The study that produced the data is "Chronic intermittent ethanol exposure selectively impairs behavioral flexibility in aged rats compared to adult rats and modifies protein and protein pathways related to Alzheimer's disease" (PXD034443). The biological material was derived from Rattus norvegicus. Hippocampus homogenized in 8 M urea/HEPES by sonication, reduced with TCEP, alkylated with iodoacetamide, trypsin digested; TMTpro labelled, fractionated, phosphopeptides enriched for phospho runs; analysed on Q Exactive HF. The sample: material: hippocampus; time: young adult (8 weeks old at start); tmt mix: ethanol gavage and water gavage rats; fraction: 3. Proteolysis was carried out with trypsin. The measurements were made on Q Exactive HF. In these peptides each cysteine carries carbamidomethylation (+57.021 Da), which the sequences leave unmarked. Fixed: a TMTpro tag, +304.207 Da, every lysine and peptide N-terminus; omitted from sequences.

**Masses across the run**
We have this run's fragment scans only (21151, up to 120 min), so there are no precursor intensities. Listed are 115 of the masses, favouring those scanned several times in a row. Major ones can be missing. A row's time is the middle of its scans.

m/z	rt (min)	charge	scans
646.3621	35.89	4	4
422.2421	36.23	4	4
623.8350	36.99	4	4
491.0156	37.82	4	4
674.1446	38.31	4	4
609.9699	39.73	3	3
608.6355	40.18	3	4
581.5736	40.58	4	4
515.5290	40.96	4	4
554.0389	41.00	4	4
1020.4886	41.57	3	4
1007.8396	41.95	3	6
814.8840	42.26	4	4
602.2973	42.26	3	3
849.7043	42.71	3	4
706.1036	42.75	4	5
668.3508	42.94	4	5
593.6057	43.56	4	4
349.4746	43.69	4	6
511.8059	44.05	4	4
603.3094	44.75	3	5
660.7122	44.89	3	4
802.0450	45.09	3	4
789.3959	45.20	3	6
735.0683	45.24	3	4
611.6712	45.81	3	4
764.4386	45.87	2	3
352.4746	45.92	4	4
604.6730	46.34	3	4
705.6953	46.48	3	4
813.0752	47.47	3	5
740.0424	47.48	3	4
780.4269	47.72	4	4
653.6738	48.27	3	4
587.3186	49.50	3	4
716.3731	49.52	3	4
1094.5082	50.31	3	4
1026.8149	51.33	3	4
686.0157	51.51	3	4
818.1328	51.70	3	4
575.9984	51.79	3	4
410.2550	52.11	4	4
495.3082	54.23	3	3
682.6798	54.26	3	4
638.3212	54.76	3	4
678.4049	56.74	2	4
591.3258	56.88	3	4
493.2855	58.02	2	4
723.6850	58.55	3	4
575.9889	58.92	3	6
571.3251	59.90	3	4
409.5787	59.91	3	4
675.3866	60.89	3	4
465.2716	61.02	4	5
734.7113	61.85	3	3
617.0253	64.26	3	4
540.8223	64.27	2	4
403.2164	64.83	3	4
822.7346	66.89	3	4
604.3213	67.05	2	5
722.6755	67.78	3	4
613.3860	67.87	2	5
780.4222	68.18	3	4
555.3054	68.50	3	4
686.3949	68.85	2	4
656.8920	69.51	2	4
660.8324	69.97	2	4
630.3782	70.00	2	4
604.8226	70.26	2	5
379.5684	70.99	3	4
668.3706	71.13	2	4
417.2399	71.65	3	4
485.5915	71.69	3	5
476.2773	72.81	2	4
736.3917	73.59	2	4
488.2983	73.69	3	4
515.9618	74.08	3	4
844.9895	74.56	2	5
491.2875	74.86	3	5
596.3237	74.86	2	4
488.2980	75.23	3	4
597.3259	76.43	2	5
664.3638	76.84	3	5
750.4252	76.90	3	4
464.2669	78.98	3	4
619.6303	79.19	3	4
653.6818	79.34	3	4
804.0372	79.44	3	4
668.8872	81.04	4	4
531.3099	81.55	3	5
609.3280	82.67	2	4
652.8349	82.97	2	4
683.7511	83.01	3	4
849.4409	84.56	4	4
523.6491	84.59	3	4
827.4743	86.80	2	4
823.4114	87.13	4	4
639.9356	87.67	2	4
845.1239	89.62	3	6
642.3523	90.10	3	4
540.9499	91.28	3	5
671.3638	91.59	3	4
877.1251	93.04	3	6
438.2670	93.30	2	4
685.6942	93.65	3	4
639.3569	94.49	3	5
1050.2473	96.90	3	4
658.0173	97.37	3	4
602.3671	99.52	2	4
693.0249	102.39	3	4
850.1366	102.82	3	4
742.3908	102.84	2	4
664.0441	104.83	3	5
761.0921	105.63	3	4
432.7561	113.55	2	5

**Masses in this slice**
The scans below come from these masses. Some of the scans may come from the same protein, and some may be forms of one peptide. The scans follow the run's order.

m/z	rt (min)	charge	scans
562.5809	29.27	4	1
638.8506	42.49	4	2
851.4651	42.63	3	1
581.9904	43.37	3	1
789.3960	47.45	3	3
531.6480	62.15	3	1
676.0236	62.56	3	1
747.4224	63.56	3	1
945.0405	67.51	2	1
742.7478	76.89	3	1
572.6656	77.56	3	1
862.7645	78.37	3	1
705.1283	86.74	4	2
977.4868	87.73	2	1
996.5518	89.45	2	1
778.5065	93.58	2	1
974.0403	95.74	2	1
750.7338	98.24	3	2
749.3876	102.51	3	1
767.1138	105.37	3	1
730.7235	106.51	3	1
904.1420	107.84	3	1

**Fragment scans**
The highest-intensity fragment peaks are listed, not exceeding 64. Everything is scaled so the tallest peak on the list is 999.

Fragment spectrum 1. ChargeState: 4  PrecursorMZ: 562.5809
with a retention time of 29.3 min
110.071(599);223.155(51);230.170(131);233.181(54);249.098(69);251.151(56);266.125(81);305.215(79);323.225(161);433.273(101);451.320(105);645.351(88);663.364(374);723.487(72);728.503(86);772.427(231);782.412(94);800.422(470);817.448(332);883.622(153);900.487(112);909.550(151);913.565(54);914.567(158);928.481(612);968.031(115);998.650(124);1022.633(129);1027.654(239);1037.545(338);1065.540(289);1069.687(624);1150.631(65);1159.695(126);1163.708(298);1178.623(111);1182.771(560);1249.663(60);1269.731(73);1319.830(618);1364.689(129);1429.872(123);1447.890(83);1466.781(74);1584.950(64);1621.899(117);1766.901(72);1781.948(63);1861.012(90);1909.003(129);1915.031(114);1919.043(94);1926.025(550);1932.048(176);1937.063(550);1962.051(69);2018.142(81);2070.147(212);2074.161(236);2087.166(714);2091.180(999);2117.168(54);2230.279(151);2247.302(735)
Leading candidate: QETHQHLADKK, near certain
Protein: Small ribosomal subunit protein uS5m (Mrps5, D3ZYT2)
Fragment annotation:
precursor 2247.302
y4 1069.687
y6 1319.830
b5 928.481
Imm-H 110.071
y5 1182.771
b4 800.422
b3 663.364
a6 1037.545
b6 1065.540
a4 772.427
y2 883.622
b9 1364.689
y3 998.650
y7-H2O 1429.872
a5 900.487
b7 1178.623
y1 451.320
b1 433.273
b4-H2O 782.412
b3-H2O 645.351
y7 1447.890
cleaved tag 305.215
a7 1150.631
y8 1584.950
b8 1249.663

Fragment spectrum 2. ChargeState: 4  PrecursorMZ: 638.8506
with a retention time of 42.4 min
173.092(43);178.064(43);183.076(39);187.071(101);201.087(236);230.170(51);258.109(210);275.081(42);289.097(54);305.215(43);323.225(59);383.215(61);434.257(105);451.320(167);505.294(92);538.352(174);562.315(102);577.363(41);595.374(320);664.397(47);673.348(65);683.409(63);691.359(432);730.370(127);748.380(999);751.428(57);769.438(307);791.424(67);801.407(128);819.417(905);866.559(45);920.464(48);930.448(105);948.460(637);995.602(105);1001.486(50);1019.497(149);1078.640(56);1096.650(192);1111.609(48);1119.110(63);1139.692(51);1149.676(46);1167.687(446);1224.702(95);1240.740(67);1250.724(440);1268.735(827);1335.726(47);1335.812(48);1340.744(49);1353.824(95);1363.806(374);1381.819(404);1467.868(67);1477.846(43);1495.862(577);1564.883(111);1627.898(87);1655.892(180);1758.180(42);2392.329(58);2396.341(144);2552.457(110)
Leading candidate: EKETATLNCQSSGSK, near certain
Protein: Cell adhesion molecule 3 (Cadm3, Q1WIM3)
Fragment annotation:
b6 1268.735
b8 1495.862
b5 1167.687
b6-H2O 1250.724
b7 1381.819
b7-H2O 1363.806
y3 595.374
y5 769.438
b4 1096.650
b9 1655.892
y2 538.352
y1 451.320
b3 995.602
b1 434.257
a7 1353.824
a9 1627.898
a6 1240.740
a8 1467.868
y5-H2O 751.428
b4-H2O 1078.640
internal CQ 289.097
a5 1139.692
y4-H2O 664.397
b5-H2O 1149.676
b2 866.559
b8-H2O 1477.846
cleaved tag 305.215
internal TA 173.092
internal NC 275.081
y3-H2O 577.363

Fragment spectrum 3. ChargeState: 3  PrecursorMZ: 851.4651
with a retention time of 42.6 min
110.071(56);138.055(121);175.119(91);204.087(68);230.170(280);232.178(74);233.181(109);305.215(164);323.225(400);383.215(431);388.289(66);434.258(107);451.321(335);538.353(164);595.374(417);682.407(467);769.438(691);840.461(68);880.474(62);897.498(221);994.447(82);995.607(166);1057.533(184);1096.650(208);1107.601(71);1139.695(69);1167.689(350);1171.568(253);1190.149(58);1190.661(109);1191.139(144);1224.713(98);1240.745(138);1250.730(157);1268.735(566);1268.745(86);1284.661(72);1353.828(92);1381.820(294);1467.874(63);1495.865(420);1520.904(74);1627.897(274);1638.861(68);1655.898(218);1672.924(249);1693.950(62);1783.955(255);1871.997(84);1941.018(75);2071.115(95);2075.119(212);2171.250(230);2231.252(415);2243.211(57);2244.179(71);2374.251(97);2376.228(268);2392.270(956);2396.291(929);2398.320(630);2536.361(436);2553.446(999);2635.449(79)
The same neutral mass as scan 2, in a different charge state and at about the same time. The peaks in common include scan 2's b6, b7, b8, b9, y1, y2, y3 and y5.
Leading candidate: EKETATLNCQSSGSK, near certain
Protein: Cell adhesion molecule 3 (Cadm3, Q1WIM3)
Fragment annotation:
y5 769.438
b6 1268.735
y4 682.407
b8 1495.865
y3 595.374
b5 1167.689
y1 451.321
b7 1381.820
a9 1627.897
b10 1783.955
y8 1171.568
y6 897.498
b9 1655.898
b4 1096.650
y7 1057.533
b3 995.607
cleaved tag 305.215
y2 538.353
b6-H2O 1250.730
a6 1240.745
b1 434.258
a7 1353.828
y9 1284.661
a5 1139.695
b9-NH3 1638.861
a8 1467.874
y6-NH3 880.474

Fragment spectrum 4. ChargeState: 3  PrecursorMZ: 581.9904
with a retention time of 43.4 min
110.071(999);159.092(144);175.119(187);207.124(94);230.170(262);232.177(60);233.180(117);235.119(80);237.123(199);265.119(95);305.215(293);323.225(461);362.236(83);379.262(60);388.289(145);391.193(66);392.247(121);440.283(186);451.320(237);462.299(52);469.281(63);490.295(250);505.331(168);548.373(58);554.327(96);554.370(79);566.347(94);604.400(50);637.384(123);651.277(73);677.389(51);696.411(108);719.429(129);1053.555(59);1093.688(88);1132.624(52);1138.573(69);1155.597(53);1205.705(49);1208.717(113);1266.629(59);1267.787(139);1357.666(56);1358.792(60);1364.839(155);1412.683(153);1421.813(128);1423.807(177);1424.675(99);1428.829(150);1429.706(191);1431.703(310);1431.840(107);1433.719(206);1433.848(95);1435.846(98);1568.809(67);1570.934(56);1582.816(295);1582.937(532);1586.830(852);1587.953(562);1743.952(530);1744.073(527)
Leading candidate: LKNEMESER, very likely
Protein: Cingulin-like 1 (Cgnl1, A0ABK0LKA5)
Fragment annotation:
precursor 1743.952
cleaved tag 305.215
y1 175.119
b4 1093.688
y5 651.277
y3 391.193
b6 2+ 677.389

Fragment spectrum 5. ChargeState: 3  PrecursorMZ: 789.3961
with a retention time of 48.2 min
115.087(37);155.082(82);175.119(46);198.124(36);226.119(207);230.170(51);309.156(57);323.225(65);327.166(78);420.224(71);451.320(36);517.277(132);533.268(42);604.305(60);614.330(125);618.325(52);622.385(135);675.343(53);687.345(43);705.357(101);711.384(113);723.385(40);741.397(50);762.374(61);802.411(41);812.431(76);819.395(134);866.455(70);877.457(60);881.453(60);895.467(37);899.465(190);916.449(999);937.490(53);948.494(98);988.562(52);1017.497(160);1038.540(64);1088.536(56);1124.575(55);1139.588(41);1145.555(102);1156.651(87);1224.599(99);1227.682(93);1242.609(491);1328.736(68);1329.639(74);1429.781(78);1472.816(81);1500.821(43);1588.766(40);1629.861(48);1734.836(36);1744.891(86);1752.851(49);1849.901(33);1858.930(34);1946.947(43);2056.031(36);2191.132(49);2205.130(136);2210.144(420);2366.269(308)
Leading candidate: unidentified

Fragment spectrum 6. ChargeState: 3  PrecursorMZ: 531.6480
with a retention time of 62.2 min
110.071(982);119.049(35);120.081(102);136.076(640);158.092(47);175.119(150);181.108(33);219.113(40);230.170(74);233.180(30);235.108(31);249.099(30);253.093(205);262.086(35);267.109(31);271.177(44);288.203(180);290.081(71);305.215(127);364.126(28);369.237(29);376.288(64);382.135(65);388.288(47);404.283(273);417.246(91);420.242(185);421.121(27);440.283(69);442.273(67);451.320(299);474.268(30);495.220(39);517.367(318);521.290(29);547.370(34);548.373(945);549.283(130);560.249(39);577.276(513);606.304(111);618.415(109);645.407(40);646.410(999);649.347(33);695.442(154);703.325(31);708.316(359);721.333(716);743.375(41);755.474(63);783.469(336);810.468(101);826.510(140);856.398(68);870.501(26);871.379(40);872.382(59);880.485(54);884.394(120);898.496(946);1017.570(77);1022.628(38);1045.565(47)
Leading candidate: VLEHDFPK, near certain
Protein: FERM domain containing 4A (Frmd4a, A0A8I6AR03)
Fragment annotation:
b3 646.410
Imm-H 110.071
b5 898.496
y2 548.373
b4 783.469
b2 517.367
y1 451.320
b1 404.283
internal HD 253.093
y3 695.442
cleaved tag 305.215
a3 618.415
Imm-F 120.081
y4 810.468
a6 1017.570
internal EHD 382.135
a1 376.288
a4 755.474
b5-H2O 880.485
b6 1045.565
internal LEHD 495.220
internal EH 267.109
internal EH-H2O 249.099
y5 2+ 474.268
internal EHD-H2O 364.126
a5 870.501

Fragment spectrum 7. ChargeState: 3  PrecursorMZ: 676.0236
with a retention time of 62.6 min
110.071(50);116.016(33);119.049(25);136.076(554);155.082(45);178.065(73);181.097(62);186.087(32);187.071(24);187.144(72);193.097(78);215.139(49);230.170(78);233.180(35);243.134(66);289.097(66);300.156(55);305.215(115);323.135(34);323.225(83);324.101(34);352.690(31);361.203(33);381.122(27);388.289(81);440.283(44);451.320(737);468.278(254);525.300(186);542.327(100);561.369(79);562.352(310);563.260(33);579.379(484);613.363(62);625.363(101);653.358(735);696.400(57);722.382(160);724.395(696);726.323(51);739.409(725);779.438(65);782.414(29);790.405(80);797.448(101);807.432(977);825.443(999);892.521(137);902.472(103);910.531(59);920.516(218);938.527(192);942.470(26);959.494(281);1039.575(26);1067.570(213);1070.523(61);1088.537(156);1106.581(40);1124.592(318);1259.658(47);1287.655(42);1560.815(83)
Leading candidate: YGQATIEGYCQK, near certain
Protein: Phosphoacetylglucosamine mutase (Pgm3, A6I1U8)
Fragment annotation:
b5 825.443
b5-H2O 807.432
y1 451.320
b3 653.358
y3 739.409
b4 724.395
Imm-Y 136.076
y2 579.379
b8 1124.592
y2-NH3 562.352
y5 959.494
b1 468.278
b6-H2O 920.516
b7 1067.570
b6 938.527
b2 525.300
y3-NH3 722.382
y6 1088.537
cleaved tag 305.215
y4 902.472
a5 797.448
a3 625.363
y2-H2O 561.369
internal TI-CO 187.144
internal CQ 289.097
internal IE 243.134
y6-H2O 1070.523
a6 910.531
a4 696.400
internal IEG 300.156
internal TI 215.139
a9 1259.658
a1 440.283
b9 1287.655
b8-H2O 1106.581
internal YC 324.101
internal GQ 186.087
internal GYC 381.122
y5-NH3 942.470
a7 1039.575
internal EG 187.071

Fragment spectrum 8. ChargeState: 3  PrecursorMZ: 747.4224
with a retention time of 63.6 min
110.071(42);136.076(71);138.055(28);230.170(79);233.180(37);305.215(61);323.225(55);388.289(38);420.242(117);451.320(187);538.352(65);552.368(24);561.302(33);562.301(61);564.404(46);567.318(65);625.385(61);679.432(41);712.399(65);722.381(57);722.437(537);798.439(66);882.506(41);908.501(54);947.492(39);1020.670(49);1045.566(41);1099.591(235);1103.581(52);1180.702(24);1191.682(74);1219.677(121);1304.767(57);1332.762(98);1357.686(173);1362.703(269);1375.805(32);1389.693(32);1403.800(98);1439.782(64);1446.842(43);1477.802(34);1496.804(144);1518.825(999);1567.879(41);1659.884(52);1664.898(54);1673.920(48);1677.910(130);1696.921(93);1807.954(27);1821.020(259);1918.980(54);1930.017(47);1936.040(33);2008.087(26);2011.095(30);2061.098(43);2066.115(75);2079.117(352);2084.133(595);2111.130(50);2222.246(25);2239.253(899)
Leading candidate: DYRPQVGVIADPSSK, near certain
Protein: Collagen type XII alpha 1 chain (Col12a1, A0A0G2KAJ7)
Fragment annotation:
b11 1518.825
y4 722.437
y14 1821.020
y1 451.320
b8 1219.677
b1 420.242
b10 1403.800
b9 1332.762
a8 1191.682
Imm-Y 136.076
y2 538.352
y3 625.385
cleaved tag 305.215
b3-NH3 722.381
a9 1304.767
y6 908.501
b7-NH3 1103.581
b6-H2O 1045.566
b5-NH3 947.492
a10 1375.805

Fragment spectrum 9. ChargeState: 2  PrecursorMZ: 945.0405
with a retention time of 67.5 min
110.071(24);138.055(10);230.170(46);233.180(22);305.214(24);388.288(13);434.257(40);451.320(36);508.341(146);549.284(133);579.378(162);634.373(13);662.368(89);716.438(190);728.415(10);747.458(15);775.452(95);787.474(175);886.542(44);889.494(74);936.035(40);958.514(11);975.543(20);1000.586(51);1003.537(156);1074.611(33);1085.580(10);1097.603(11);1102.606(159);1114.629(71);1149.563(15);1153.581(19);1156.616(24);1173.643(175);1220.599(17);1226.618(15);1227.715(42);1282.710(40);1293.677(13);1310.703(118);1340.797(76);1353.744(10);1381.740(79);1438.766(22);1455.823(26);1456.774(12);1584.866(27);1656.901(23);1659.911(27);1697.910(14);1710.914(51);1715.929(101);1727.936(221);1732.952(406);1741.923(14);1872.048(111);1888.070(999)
Leading candidate: EDLLNNVAHAGK, near certain
Protein: 4-aminobutyrate aminotransferase, mitochondrial (Abat, P50554)
Fragment annotation:
y4 716.438
y5 787.474
b8 1173.643
y3 579.378
b7 1102.606
b6 1003.537
y2 508.341
b2 549.284
b9 1310.703
b4 775.452
b3 662.368
b10 1381.740
y10 1340.797
b5 889.494
y8 1114.629
y7 1000.586
y6 886.542
y9 1227.715
precursor-H2O 2+ 936.035
b1 434.257
a9 1282.710
y1 451.320
a7 1074.611
y11 1455.823
b8-NH3 1156.616
cleaved tag 305.214
Imm-H 110.071
b11 1438.766
a6 975.543
a4 747.458
a3 634.373
b9-NH3 1293.677
y8-NH3 1097.603
b7-NH3 1085.580
a10 1353.744
y11 2+ 728.415

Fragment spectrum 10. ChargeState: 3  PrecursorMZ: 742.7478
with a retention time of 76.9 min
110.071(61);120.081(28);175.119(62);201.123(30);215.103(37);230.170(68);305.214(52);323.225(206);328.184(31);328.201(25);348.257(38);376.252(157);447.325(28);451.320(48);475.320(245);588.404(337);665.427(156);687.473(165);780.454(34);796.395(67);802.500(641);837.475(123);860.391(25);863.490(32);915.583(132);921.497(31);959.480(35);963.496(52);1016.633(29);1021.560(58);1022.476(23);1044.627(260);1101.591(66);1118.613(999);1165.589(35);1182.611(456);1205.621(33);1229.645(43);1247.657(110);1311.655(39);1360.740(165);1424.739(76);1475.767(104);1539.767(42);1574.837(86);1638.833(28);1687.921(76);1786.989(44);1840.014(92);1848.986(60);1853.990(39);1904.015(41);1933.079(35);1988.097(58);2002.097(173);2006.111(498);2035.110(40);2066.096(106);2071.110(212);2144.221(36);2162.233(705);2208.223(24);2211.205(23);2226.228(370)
Leading candidate: no confident match

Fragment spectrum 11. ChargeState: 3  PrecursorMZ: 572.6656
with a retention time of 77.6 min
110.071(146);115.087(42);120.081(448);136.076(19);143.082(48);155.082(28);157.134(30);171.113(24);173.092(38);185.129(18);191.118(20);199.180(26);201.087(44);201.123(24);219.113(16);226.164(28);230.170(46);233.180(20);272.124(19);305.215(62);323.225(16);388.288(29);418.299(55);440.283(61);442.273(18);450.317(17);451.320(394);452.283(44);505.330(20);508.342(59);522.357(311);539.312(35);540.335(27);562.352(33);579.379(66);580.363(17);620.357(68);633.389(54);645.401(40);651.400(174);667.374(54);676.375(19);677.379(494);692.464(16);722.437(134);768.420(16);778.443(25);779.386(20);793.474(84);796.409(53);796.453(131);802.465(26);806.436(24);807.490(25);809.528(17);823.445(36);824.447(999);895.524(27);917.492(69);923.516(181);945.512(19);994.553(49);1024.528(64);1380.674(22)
Leading candidate: LSDGFVAAEAK, near certain
Protein: RPTOR independent companion of MTOR, complex 2 (Rictor, A0A8I5ZNG4)
Fragment annotation:
b5 824.447
b4 677.379
Imm-F 120.081
y1 451.320
y2 522.357
b6 923.516
y3 651.400
y4 722.437
a5 796.453
y5 793.474
b3 620.357
cleaved tag 305.215
b1 418.299
y3-H2O 633.389
b7 994.553
internal AA 143.082
internal AE 201.087
internal AA-CO 115.087
internal AE-CO 173.092
y1 2+ 226.164
a6 895.524
internal VA 171.113
b5-H2O 806.436
b2 505.330
internal AAE 272.124

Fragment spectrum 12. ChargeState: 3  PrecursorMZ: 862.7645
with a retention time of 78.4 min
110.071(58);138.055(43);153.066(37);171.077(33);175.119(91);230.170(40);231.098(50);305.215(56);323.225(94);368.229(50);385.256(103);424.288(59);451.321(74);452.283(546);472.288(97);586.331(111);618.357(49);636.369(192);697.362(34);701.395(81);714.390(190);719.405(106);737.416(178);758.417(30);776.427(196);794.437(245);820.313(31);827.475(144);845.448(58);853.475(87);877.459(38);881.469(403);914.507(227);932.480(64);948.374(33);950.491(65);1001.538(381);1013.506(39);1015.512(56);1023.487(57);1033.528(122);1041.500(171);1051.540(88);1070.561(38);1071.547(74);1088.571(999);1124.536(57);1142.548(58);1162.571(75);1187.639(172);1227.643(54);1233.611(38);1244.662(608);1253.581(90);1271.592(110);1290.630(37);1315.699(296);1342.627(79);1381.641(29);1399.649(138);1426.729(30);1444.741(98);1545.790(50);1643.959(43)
Leading candidate: FPSTGSCTEAGVSSSLQNSPIR, near certain
Protein: FERM domain containing 4A (Frmd4a, A0A8I6AR03)
Fragment annotation:
y10 1088.571
y12 1244.662
b1 452.283
b6 881.469
y9 1001.538
y13 1315.699
b5 794.437
y8 914.507
b5-H2O 776.427
b3 636.369
y6 714.390
b4 737.416
y11 1187.639
b7 1041.500
y7 827.475
b11 1399.649
y5 586.331
b9 1271.592
b4-H2O 719.405
y3 385.256
y14 1444.741
y4 472.288
y1 175.119
b9-H2O 1253.581
a6 853.475
b10 1342.627
y10-NH3 1071.547
a1 424.288
b8 1142.548
b7-H2O 1023.487
b8-H2O 1124.536
cleaved tag 305.215
y12-NH3 1227.643
internal TE 231.098
y15 1545.790
y3-NH3 368.229
b3-H2O 618.357
a7 1013.506
y10-H2O 1070.561
y6-NH3 697.362
y14-H2O 1426.729
b11-H2O 1381.641

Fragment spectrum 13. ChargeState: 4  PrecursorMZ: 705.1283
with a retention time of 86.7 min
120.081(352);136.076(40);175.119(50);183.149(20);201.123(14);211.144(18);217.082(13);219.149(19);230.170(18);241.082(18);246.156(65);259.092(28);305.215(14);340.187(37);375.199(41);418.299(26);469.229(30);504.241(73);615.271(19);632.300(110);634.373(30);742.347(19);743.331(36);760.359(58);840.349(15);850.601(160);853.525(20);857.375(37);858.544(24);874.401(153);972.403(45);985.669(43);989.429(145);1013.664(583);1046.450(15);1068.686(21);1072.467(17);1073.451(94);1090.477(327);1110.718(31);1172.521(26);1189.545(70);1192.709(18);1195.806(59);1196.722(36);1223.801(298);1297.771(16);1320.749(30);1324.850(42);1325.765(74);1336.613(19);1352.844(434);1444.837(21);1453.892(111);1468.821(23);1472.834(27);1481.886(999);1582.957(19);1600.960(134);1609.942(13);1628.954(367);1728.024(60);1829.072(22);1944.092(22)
Leading candidate: LKYPLEEFVTDNQQEEAR, near certain
Protein: 4-aminobutyrate aminotransferase, mitochondrial (Abat, P50554)
Fragment annotation:
b7 1481.886
b3 1013.664
b6 1352.844
b8 1628.954
Imm-F 120.081
y9 1090.477
b5 1223.801
b2 850.601
y7 874.401
y8 989.429
a8 1600.960
a7 1453.892
y5 632.300
y9-NH3 1073.451
y4 504.241
y10 1189.545
y2 246.156
b9 1728.024
a5 1195.806
y6 760.359
y1 175.119
y8-NH3 972.403
a3 985.669
a6 1324.850
y3 375.199
Imm-Y 136.076
internal PLE 340.187
y7-NH3 857.375
y6-NH3 743.331
b4 1110.718
internal PLEE 469.229
internal EE 259.092
y10-NH3 1172.521
b1 418.299
b10 1829.072
b11 1944.092
internal PL-CO 183.149
y11 1336.613
y6-H2O 742.347
y5-NH3 615.271
internal EE-H2O 241.082
internal PL 211.144
y9-H2O 1072.467
cleaved tag 305.215
internal VT 201.123
internal TD 217.082

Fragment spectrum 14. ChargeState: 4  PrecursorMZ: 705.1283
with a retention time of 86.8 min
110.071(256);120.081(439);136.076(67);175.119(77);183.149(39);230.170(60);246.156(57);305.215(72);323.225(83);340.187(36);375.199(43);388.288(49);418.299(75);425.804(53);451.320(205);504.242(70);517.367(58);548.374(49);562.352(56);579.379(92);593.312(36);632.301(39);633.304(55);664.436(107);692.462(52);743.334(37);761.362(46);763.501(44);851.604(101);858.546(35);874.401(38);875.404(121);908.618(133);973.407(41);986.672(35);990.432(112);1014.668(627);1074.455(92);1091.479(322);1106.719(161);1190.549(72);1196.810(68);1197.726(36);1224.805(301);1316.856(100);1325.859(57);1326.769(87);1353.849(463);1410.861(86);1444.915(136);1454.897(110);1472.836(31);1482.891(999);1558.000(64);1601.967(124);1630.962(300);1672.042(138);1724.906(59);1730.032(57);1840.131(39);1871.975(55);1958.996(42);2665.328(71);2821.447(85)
Same precursor as scan 13 and at about the same time. Recurring here: scan 13's b1, y1, y2, y3, y4, y5 and y7.
Leading candidate: LKYPLEEFVTDNQQEEAR, very likely
Protein: 4-aminobutyrate aminotransferase, mitochondrial (Abat, P50554)
Fragment annotation:
Imm-F 120.081
y1 175.119
b1 418.299
cleaved tag 305.215
y4 504.242
Imm-Y 136.076
y2 246.156
b2 2+ 425.804
y3 375.199
y5 632.301
y7 874.401
y6-NH3 743.334

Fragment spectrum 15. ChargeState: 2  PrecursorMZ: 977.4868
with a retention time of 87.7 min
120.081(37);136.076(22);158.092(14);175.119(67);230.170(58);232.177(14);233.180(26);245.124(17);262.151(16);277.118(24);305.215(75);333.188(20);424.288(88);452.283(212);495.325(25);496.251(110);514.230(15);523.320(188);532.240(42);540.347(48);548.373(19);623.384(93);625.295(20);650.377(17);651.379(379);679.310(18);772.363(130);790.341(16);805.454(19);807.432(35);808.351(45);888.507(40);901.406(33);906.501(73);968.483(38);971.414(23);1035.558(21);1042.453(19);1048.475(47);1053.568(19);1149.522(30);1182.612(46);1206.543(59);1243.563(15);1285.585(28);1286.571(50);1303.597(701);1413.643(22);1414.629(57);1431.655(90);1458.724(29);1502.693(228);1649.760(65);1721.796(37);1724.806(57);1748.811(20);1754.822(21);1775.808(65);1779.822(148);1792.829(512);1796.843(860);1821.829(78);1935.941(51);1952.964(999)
Leading candidate: FAQPGTFEFEYASR, near certain
Protein: Paraspeckle component 1 (Pspc1, Q4KLH4)
Fragment annotation:
y11 1303.597
b3 651.379
y13 1502.693
b1 452.283
b2 523.320
y6 772.363
y4 496.251
a3 623.384
y12 1431.655
a1 424.288
cleaved tag 305.215
b6 906.501
y1 175.119
y10 1206.543
y12-NH3 1414.629
y11-NH3 1286.571
y8 1048.475
b8 1182.612
internal PGTFE 532.240
precursor-H2O 2+ 968.483
Imm-F 120.081
y7 901.406
y9 1149.522
b10 1458.724
y11-H2O 1285.585
a2 495.325
internal FE 277.118
y12-H2O 1413.643
Imm-Y 136.076
b7-H2O 1035.558
y5 625.295
y3 333.188
b7 1053.568
b5 805.454
internal PGTFEF 679.310
y2-NH3 245.124
y2 262.151
y1-NH3 158.092

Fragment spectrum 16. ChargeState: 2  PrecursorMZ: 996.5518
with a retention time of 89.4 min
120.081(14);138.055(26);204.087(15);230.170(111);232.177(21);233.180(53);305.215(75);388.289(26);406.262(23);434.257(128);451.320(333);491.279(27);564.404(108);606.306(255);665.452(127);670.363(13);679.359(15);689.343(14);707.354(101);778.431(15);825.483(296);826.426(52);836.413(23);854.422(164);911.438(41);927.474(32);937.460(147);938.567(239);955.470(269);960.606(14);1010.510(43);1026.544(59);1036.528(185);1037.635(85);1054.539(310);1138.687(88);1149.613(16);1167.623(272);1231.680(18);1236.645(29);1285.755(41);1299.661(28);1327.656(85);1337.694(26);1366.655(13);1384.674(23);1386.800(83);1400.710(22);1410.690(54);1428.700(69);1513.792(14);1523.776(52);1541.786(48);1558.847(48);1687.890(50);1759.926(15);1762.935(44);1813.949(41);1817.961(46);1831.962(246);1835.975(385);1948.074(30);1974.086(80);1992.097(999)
Leading candidate: EGDTFTVICTIK, near certain
Protein: Mast/stem cell growth factor receptor (Kit, Q63116)
Fragment annotation:
precursor 1992.097
y1 451.320
b7 1054.539
y4 825.483
b8 1167.623
b6 955.470
b3 606.306
y5 938.567
b7-H2O 1036.528
b5 854.422
b6-H2O 937.460
b1 434.257
y3 665.452
y2 564.404
b4 707.354
y7 1138.687
b9 1327.656
y6 1037.635
y9 1386.800
cleaved tag 305.215
b10 1428.700
a7 1026.544
b10-H2O 1410.690
a5 826.426
b11-H2O 1523.776
b11 1541.786
y11 1558.847
y8 1285.755
a6 927.474
a9 1299.661
b2 491.279
a1 406.262
b5-H2O 836.413
a10 1400.710
b8-H2O 1149.613
a4 679.359
b4-H2O 689.343
a11 1513.792
Imm-F 120.081

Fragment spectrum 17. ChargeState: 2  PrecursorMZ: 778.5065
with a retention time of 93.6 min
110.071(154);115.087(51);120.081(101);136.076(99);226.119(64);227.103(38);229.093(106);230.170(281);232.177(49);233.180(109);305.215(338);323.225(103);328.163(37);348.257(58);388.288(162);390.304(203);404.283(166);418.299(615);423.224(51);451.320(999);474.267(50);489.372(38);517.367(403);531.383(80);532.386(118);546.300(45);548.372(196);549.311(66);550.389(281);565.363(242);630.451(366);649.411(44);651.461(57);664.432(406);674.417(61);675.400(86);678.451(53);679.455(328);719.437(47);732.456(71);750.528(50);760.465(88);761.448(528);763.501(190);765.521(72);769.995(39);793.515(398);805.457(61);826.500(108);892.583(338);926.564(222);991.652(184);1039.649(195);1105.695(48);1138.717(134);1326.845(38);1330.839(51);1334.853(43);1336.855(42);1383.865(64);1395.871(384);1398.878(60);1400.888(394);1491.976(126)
Leading candidate: LVLYVVNK, near certain
Protein: Ribonuclease L (2',5'-oligoisoadenylate synthetase-dependent) (Rnasel, A6ICV9)
Fragment annotation:
y1 451.320
b1 418.299
y3 664.432
b2 517.367
b4 793.515
b3 630.451
b5 892.583
cleaved tag 305.215
y2 565.363
y5 926.564
a1 390.304
y6 1039.649
y4 763.501
b6 991.652
y7 1138.717
Imm-Y 136.076
a4 765.521
b7 1105.695
precursor-NH3 2+ 769.995
a2 489.372

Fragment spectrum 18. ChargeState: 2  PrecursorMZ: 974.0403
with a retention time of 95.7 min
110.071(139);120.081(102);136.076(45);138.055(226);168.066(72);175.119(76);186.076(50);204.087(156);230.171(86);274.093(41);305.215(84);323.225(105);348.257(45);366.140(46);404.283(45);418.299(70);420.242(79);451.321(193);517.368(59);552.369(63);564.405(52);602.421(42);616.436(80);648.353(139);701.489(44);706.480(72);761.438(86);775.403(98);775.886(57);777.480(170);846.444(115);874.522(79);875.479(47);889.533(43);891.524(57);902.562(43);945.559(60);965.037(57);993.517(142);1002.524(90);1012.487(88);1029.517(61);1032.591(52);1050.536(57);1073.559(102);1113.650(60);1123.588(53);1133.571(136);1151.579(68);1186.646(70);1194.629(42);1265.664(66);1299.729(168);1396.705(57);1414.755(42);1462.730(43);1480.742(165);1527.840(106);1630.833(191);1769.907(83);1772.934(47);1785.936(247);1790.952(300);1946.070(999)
Leading candidate: DLDLLASVPSPSSVSR, near certain
Protein: Small ArfGAP2 (Smap2, A0A8J8XM71)
Fragment annotation:
y13 1299.729
b3 648.353
y15 1527.840
y11 1073.559
y10 1002.524
b4 761.438
cleaved tag 305.215
b5 874.522
b1 420.242
y1 175.119
y12 1186.646
b8-H2O 1113.650
b6 945.559
precursor-H2O 2+ 965.037
b7 1032.591
y14 1414.755

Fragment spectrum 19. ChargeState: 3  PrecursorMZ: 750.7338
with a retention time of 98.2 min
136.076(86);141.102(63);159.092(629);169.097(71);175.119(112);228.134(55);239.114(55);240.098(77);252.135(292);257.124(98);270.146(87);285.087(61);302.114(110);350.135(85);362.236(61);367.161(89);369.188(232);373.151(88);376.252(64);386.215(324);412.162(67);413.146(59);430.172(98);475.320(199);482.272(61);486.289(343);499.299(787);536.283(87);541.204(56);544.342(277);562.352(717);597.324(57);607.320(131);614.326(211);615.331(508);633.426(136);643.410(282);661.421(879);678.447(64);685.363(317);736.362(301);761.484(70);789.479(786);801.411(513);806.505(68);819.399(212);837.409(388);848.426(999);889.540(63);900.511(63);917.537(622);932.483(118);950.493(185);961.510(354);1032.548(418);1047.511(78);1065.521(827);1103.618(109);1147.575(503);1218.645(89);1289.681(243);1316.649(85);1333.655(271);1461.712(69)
Leading candidate: GLSVQQWDAIYADLPNR, near certain
Protein: Phosphoacetylglucosamine mutase (Pgm3, A6I1U8)
Fragment annotation:
y7 848.426
b4 661.421
y4 499.299
b5 789.479
b3 562.352
Imm-W 159.092
b6 917.537
y10 1147.575
y9 1032.548
y8 961.510
y3 386.215
y6 685.363
b4-H2O 643.410
b3-H2O 544.342
y11 1333.655
b9 1289.681
y3-NH3 369.188
y5 614.326
b2 475.320
a4 633.426
y1 175.119
internal WD 302.114
b7 1103.618
internal QWD 430.172
internal QQ 257.124
b8 1218.645
internal WDA 373.151
Imm-Y 136.076
internal YAD 350.135
a5 761.484
y12 1461.712
a6 889.540
b6-NH3 900.511
y4-NH3 482.272
b1 362.236
internal VQ 228.134

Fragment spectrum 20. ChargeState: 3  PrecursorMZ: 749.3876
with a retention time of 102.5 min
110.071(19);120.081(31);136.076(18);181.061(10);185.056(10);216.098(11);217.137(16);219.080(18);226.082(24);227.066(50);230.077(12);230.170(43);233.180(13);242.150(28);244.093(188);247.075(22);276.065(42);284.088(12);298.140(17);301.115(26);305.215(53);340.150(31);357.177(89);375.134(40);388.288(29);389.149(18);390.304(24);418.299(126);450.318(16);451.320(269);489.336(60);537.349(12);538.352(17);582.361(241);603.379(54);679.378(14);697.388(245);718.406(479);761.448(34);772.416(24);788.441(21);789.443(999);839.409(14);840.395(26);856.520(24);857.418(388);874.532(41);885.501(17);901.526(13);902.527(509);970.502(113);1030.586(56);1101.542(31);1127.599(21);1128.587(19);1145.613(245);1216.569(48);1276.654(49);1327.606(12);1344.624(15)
Leading candidate: IANDAIQDMLCDMK, near certain
Protein: Afamin (Afm, P36953)
Fragment annotation:
b5 789.443
b6 902.527
b4 718.406
y4 857.418
y1 451.320
y3 697.388
b8 1145.613
y2 582.361
internal QD 244.093
b1 418.299
y5 970.502
internal IQD 357.177
b2 489.336
b7 1030.586
b3 603.379
cleaved tag 305.215
b9 1276.654
y7 1216.569
internal CD 276.065
a6 874.532
internal QDM 375.134
a5 761.448
y6 1101.542
internal IQ 242.150
internal AND 301.115
y4-NH3 840.395
b5-NH3 772.416
a1 390.304
internal DM 247.075
b8-H2O 1127.599
b8-NH3 1128.587
internal DM-CO 219.080
internal LCD 389.149
b6-NH3 885.501
y8 1344.624
y4-H2O 839.409
y3-H2O 679.378
internal ND 230.077
y8-NH3 1327.606
internal QD-CO 216.098

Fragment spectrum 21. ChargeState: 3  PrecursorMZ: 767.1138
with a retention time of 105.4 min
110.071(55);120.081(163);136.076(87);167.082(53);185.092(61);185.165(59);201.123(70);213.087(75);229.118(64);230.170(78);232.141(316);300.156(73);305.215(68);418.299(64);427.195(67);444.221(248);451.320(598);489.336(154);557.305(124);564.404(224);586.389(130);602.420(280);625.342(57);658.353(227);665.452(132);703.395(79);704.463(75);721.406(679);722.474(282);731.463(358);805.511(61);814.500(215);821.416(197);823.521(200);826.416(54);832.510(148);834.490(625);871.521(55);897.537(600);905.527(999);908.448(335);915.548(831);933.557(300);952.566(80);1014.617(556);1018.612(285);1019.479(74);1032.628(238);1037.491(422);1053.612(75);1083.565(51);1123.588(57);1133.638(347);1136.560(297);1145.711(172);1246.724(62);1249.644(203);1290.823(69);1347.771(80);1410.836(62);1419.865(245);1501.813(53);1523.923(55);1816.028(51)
Leading candidate: SLSEIAIDLTETGTLK, near certain
Protein: FERM domain containing 4A (Frmd4a, A0A8I6AR03)
Fragment annotation:
b6 905.527
b4 721.406
b5 834.490
y1 451.320
b8 1133.638
b7 1018.612
y4 722.474
y2 564.404
y5 823.521
y3 665.452
b10 1347.771
y6 952.566
b4-H2O 703.395
y4-H2O 704.463
y7 1053.612
internal AID 300.156
cleaved tag 305.215
b9 1246.724
y5-H2O 805.511

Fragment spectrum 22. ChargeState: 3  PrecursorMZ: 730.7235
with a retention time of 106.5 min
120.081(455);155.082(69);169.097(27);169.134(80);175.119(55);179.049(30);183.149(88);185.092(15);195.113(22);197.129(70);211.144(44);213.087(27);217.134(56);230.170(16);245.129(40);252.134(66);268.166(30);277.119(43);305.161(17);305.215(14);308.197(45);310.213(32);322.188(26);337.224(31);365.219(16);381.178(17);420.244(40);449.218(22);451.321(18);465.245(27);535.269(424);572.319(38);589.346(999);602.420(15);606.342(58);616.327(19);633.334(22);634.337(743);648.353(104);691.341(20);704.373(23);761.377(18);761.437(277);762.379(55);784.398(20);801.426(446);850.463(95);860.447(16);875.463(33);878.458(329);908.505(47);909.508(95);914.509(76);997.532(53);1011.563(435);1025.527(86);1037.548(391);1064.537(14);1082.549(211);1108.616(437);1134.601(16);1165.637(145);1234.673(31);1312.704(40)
Leading candidate: DDVPFFGPPLPDPAVFR, near certain
Protein: Rap1 GTPase-activating protein (Rap1gap, A0A8I5ZN32)
Fragment annotation:
y5 589.346
b3 634.337
Imm-F 120.081
y7 801.426
y10 1108.616
y9 1011.563
b2 535.269
b5 878.458
b7 1082.549
y11 1165.637
a5 850.463
internal PL-CO 183.149
b6 1025.527
internal VP-CO 169.134
y8 914.509
internal VP 197.129
internal GP 155.082
internal GPP 252.134
a3 606.342
internal PF-CO 217.134
y1 175.119
a6 997.532
internal PPL 308.197
internal PL 211.144
internal PF 245.129
b1 420.244
y12 1312.704
y5-NH3 572.319
internal PAV 268.166
internal PD 213.087
internal PA 169.097
y2 322.188
y6 704.373
internal PP 195.113
internal PFFG 449.218
y7-NH3 784.398
b3-H2O 616.327
internal PDPA 381.178
y2-NH3 305.161
internal GPPL 365.219
b5-H2O 860.447
internal PD-CO 185.092
cleaved tag 305.215
b7-H2O 1064.537

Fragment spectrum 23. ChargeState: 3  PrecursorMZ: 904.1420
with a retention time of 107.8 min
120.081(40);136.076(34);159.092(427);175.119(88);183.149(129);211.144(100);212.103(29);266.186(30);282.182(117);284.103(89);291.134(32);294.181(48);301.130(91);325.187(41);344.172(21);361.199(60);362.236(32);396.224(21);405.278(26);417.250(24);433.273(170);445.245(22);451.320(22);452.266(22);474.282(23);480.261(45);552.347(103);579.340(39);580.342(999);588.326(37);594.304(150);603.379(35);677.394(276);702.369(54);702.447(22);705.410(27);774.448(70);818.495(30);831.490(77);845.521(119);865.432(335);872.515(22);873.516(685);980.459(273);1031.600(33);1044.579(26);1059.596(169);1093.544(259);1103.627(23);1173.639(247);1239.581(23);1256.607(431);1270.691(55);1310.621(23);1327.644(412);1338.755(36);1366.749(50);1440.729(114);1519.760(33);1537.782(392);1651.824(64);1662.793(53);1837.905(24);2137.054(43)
Leading candidate: GAFPPVWNPLAYLDYNNLWR, near certain
Protein: Amine oxidase [flavin-containing] A (Maoa, P21396)
Fragment annotation:
b3 580.342
b6 873.516
y9 1256.607
Imm-W 159.092
y10 1327.644
y12 1537.782
y6 865.432
b4 677.394
y7 980.459
y8 1093.544
b8 1173.639
b2 433.273
b7 1059.596
internal PPVWN 594.304
internal PL-CO 183.149
a6 845.521
internal PLA 282.182
y11 1440.729
a3 552.347
internal PL 211.144
internal WN 301.130
y1 175.119
b5 774.448
y13 1651.824
y2 361.199
b9 1270.691
y5 702.369
b10-NH3 1366.749
internal PPV 294.181
internal PPVW 480.261
internal NPL 325.187
Imm-F 120.081
y4 588.326
Imm-Y 136.076
y12-H2O 1519.760
a7 1031.600
b1 362.236
internal NP 212.103
a2 405.278
y14 1837.905
y3 474.282
y10-NH3 1310.621
y9-NH3 1239.581
internal PLAY 445.245
internal NPLA 396.224
y2-NH3 344.172

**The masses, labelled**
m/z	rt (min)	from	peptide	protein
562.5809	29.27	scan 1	QETHQHLADKK	Mrps5
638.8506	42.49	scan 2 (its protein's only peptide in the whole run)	EKETATLNCQSSGSK	Cadm3 (rests on one peptide)
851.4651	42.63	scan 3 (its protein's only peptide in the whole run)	EKETATLNCQSSGSK	Cadm3 (rests on one peptide)
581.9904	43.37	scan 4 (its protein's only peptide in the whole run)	LKNEMESER	Cgnl1 (rests on one peptide)
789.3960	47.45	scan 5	unknown	-
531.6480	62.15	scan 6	VLEHDFPK	Frmd4a
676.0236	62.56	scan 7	YGQATIEGYCQK	Pgm3
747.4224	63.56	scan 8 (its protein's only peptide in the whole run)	DYRPQVGVIADPSSK	Col12a1 (rests on one peptide)
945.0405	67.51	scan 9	EDLLNNVAHAGK	Abat
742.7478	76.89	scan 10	unknown	-
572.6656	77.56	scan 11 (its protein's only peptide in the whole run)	LSDGFVAAEAK	Rictor (rests on one peptide)
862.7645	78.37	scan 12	FPSTGSCTEAGVSSSLQNSPIR	Frmd4a
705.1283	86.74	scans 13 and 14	LKYPLEEFVTDNQQEEAR	Abat
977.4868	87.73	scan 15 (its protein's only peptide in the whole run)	FAQPGTFEFEYASR	Pspc1 (rests on one peptide)
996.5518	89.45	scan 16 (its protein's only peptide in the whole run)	EGDTFTVICTIK	Kit (rests on one peptide)
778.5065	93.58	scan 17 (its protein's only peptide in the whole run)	LVLYVVNK	Rnasel (rests on one peptide)
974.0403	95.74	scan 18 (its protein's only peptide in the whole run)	DLDLLASVPSPSSVSR	Smap2 (rests on one peptide)
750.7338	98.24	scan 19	GLSVQQWDAIYADLPNR	Pgm3
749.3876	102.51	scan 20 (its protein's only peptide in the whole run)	IANDAIQDMLCDMK	Afm (rests on one peptide)
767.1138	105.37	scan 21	SLSEIAIDLTETGTLK	Frmd4a
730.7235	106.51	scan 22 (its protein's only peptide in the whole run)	DDVPFFGPPLPDPAVFR	Rap1gap (rests on one peptide)
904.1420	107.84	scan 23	GAFPPVWNPLAYLDYNNLWR	Maoa

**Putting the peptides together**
- Scans 6, 12 and 21: 3 peptides of FERM domain containing 4A (Frmd4a, A0A8I6AR03). These scans cover residues 114-121, 366-381 and 672-693 of its 1079 residues.
- Scans 7 and 19: 2 peptides of Phosphoacetylglucosamine mutase (Pgm3, A6I1U8). These scans cover residues 175-186 and 434-450 of its 552 residues.
- Scans 9, 13 and 14: 2 peptides of 4-aminobutyrate aminotransferase, mitochondrial (Abat, P50554). These scans cover residues 251-268 and 402-413 of its 500 residues.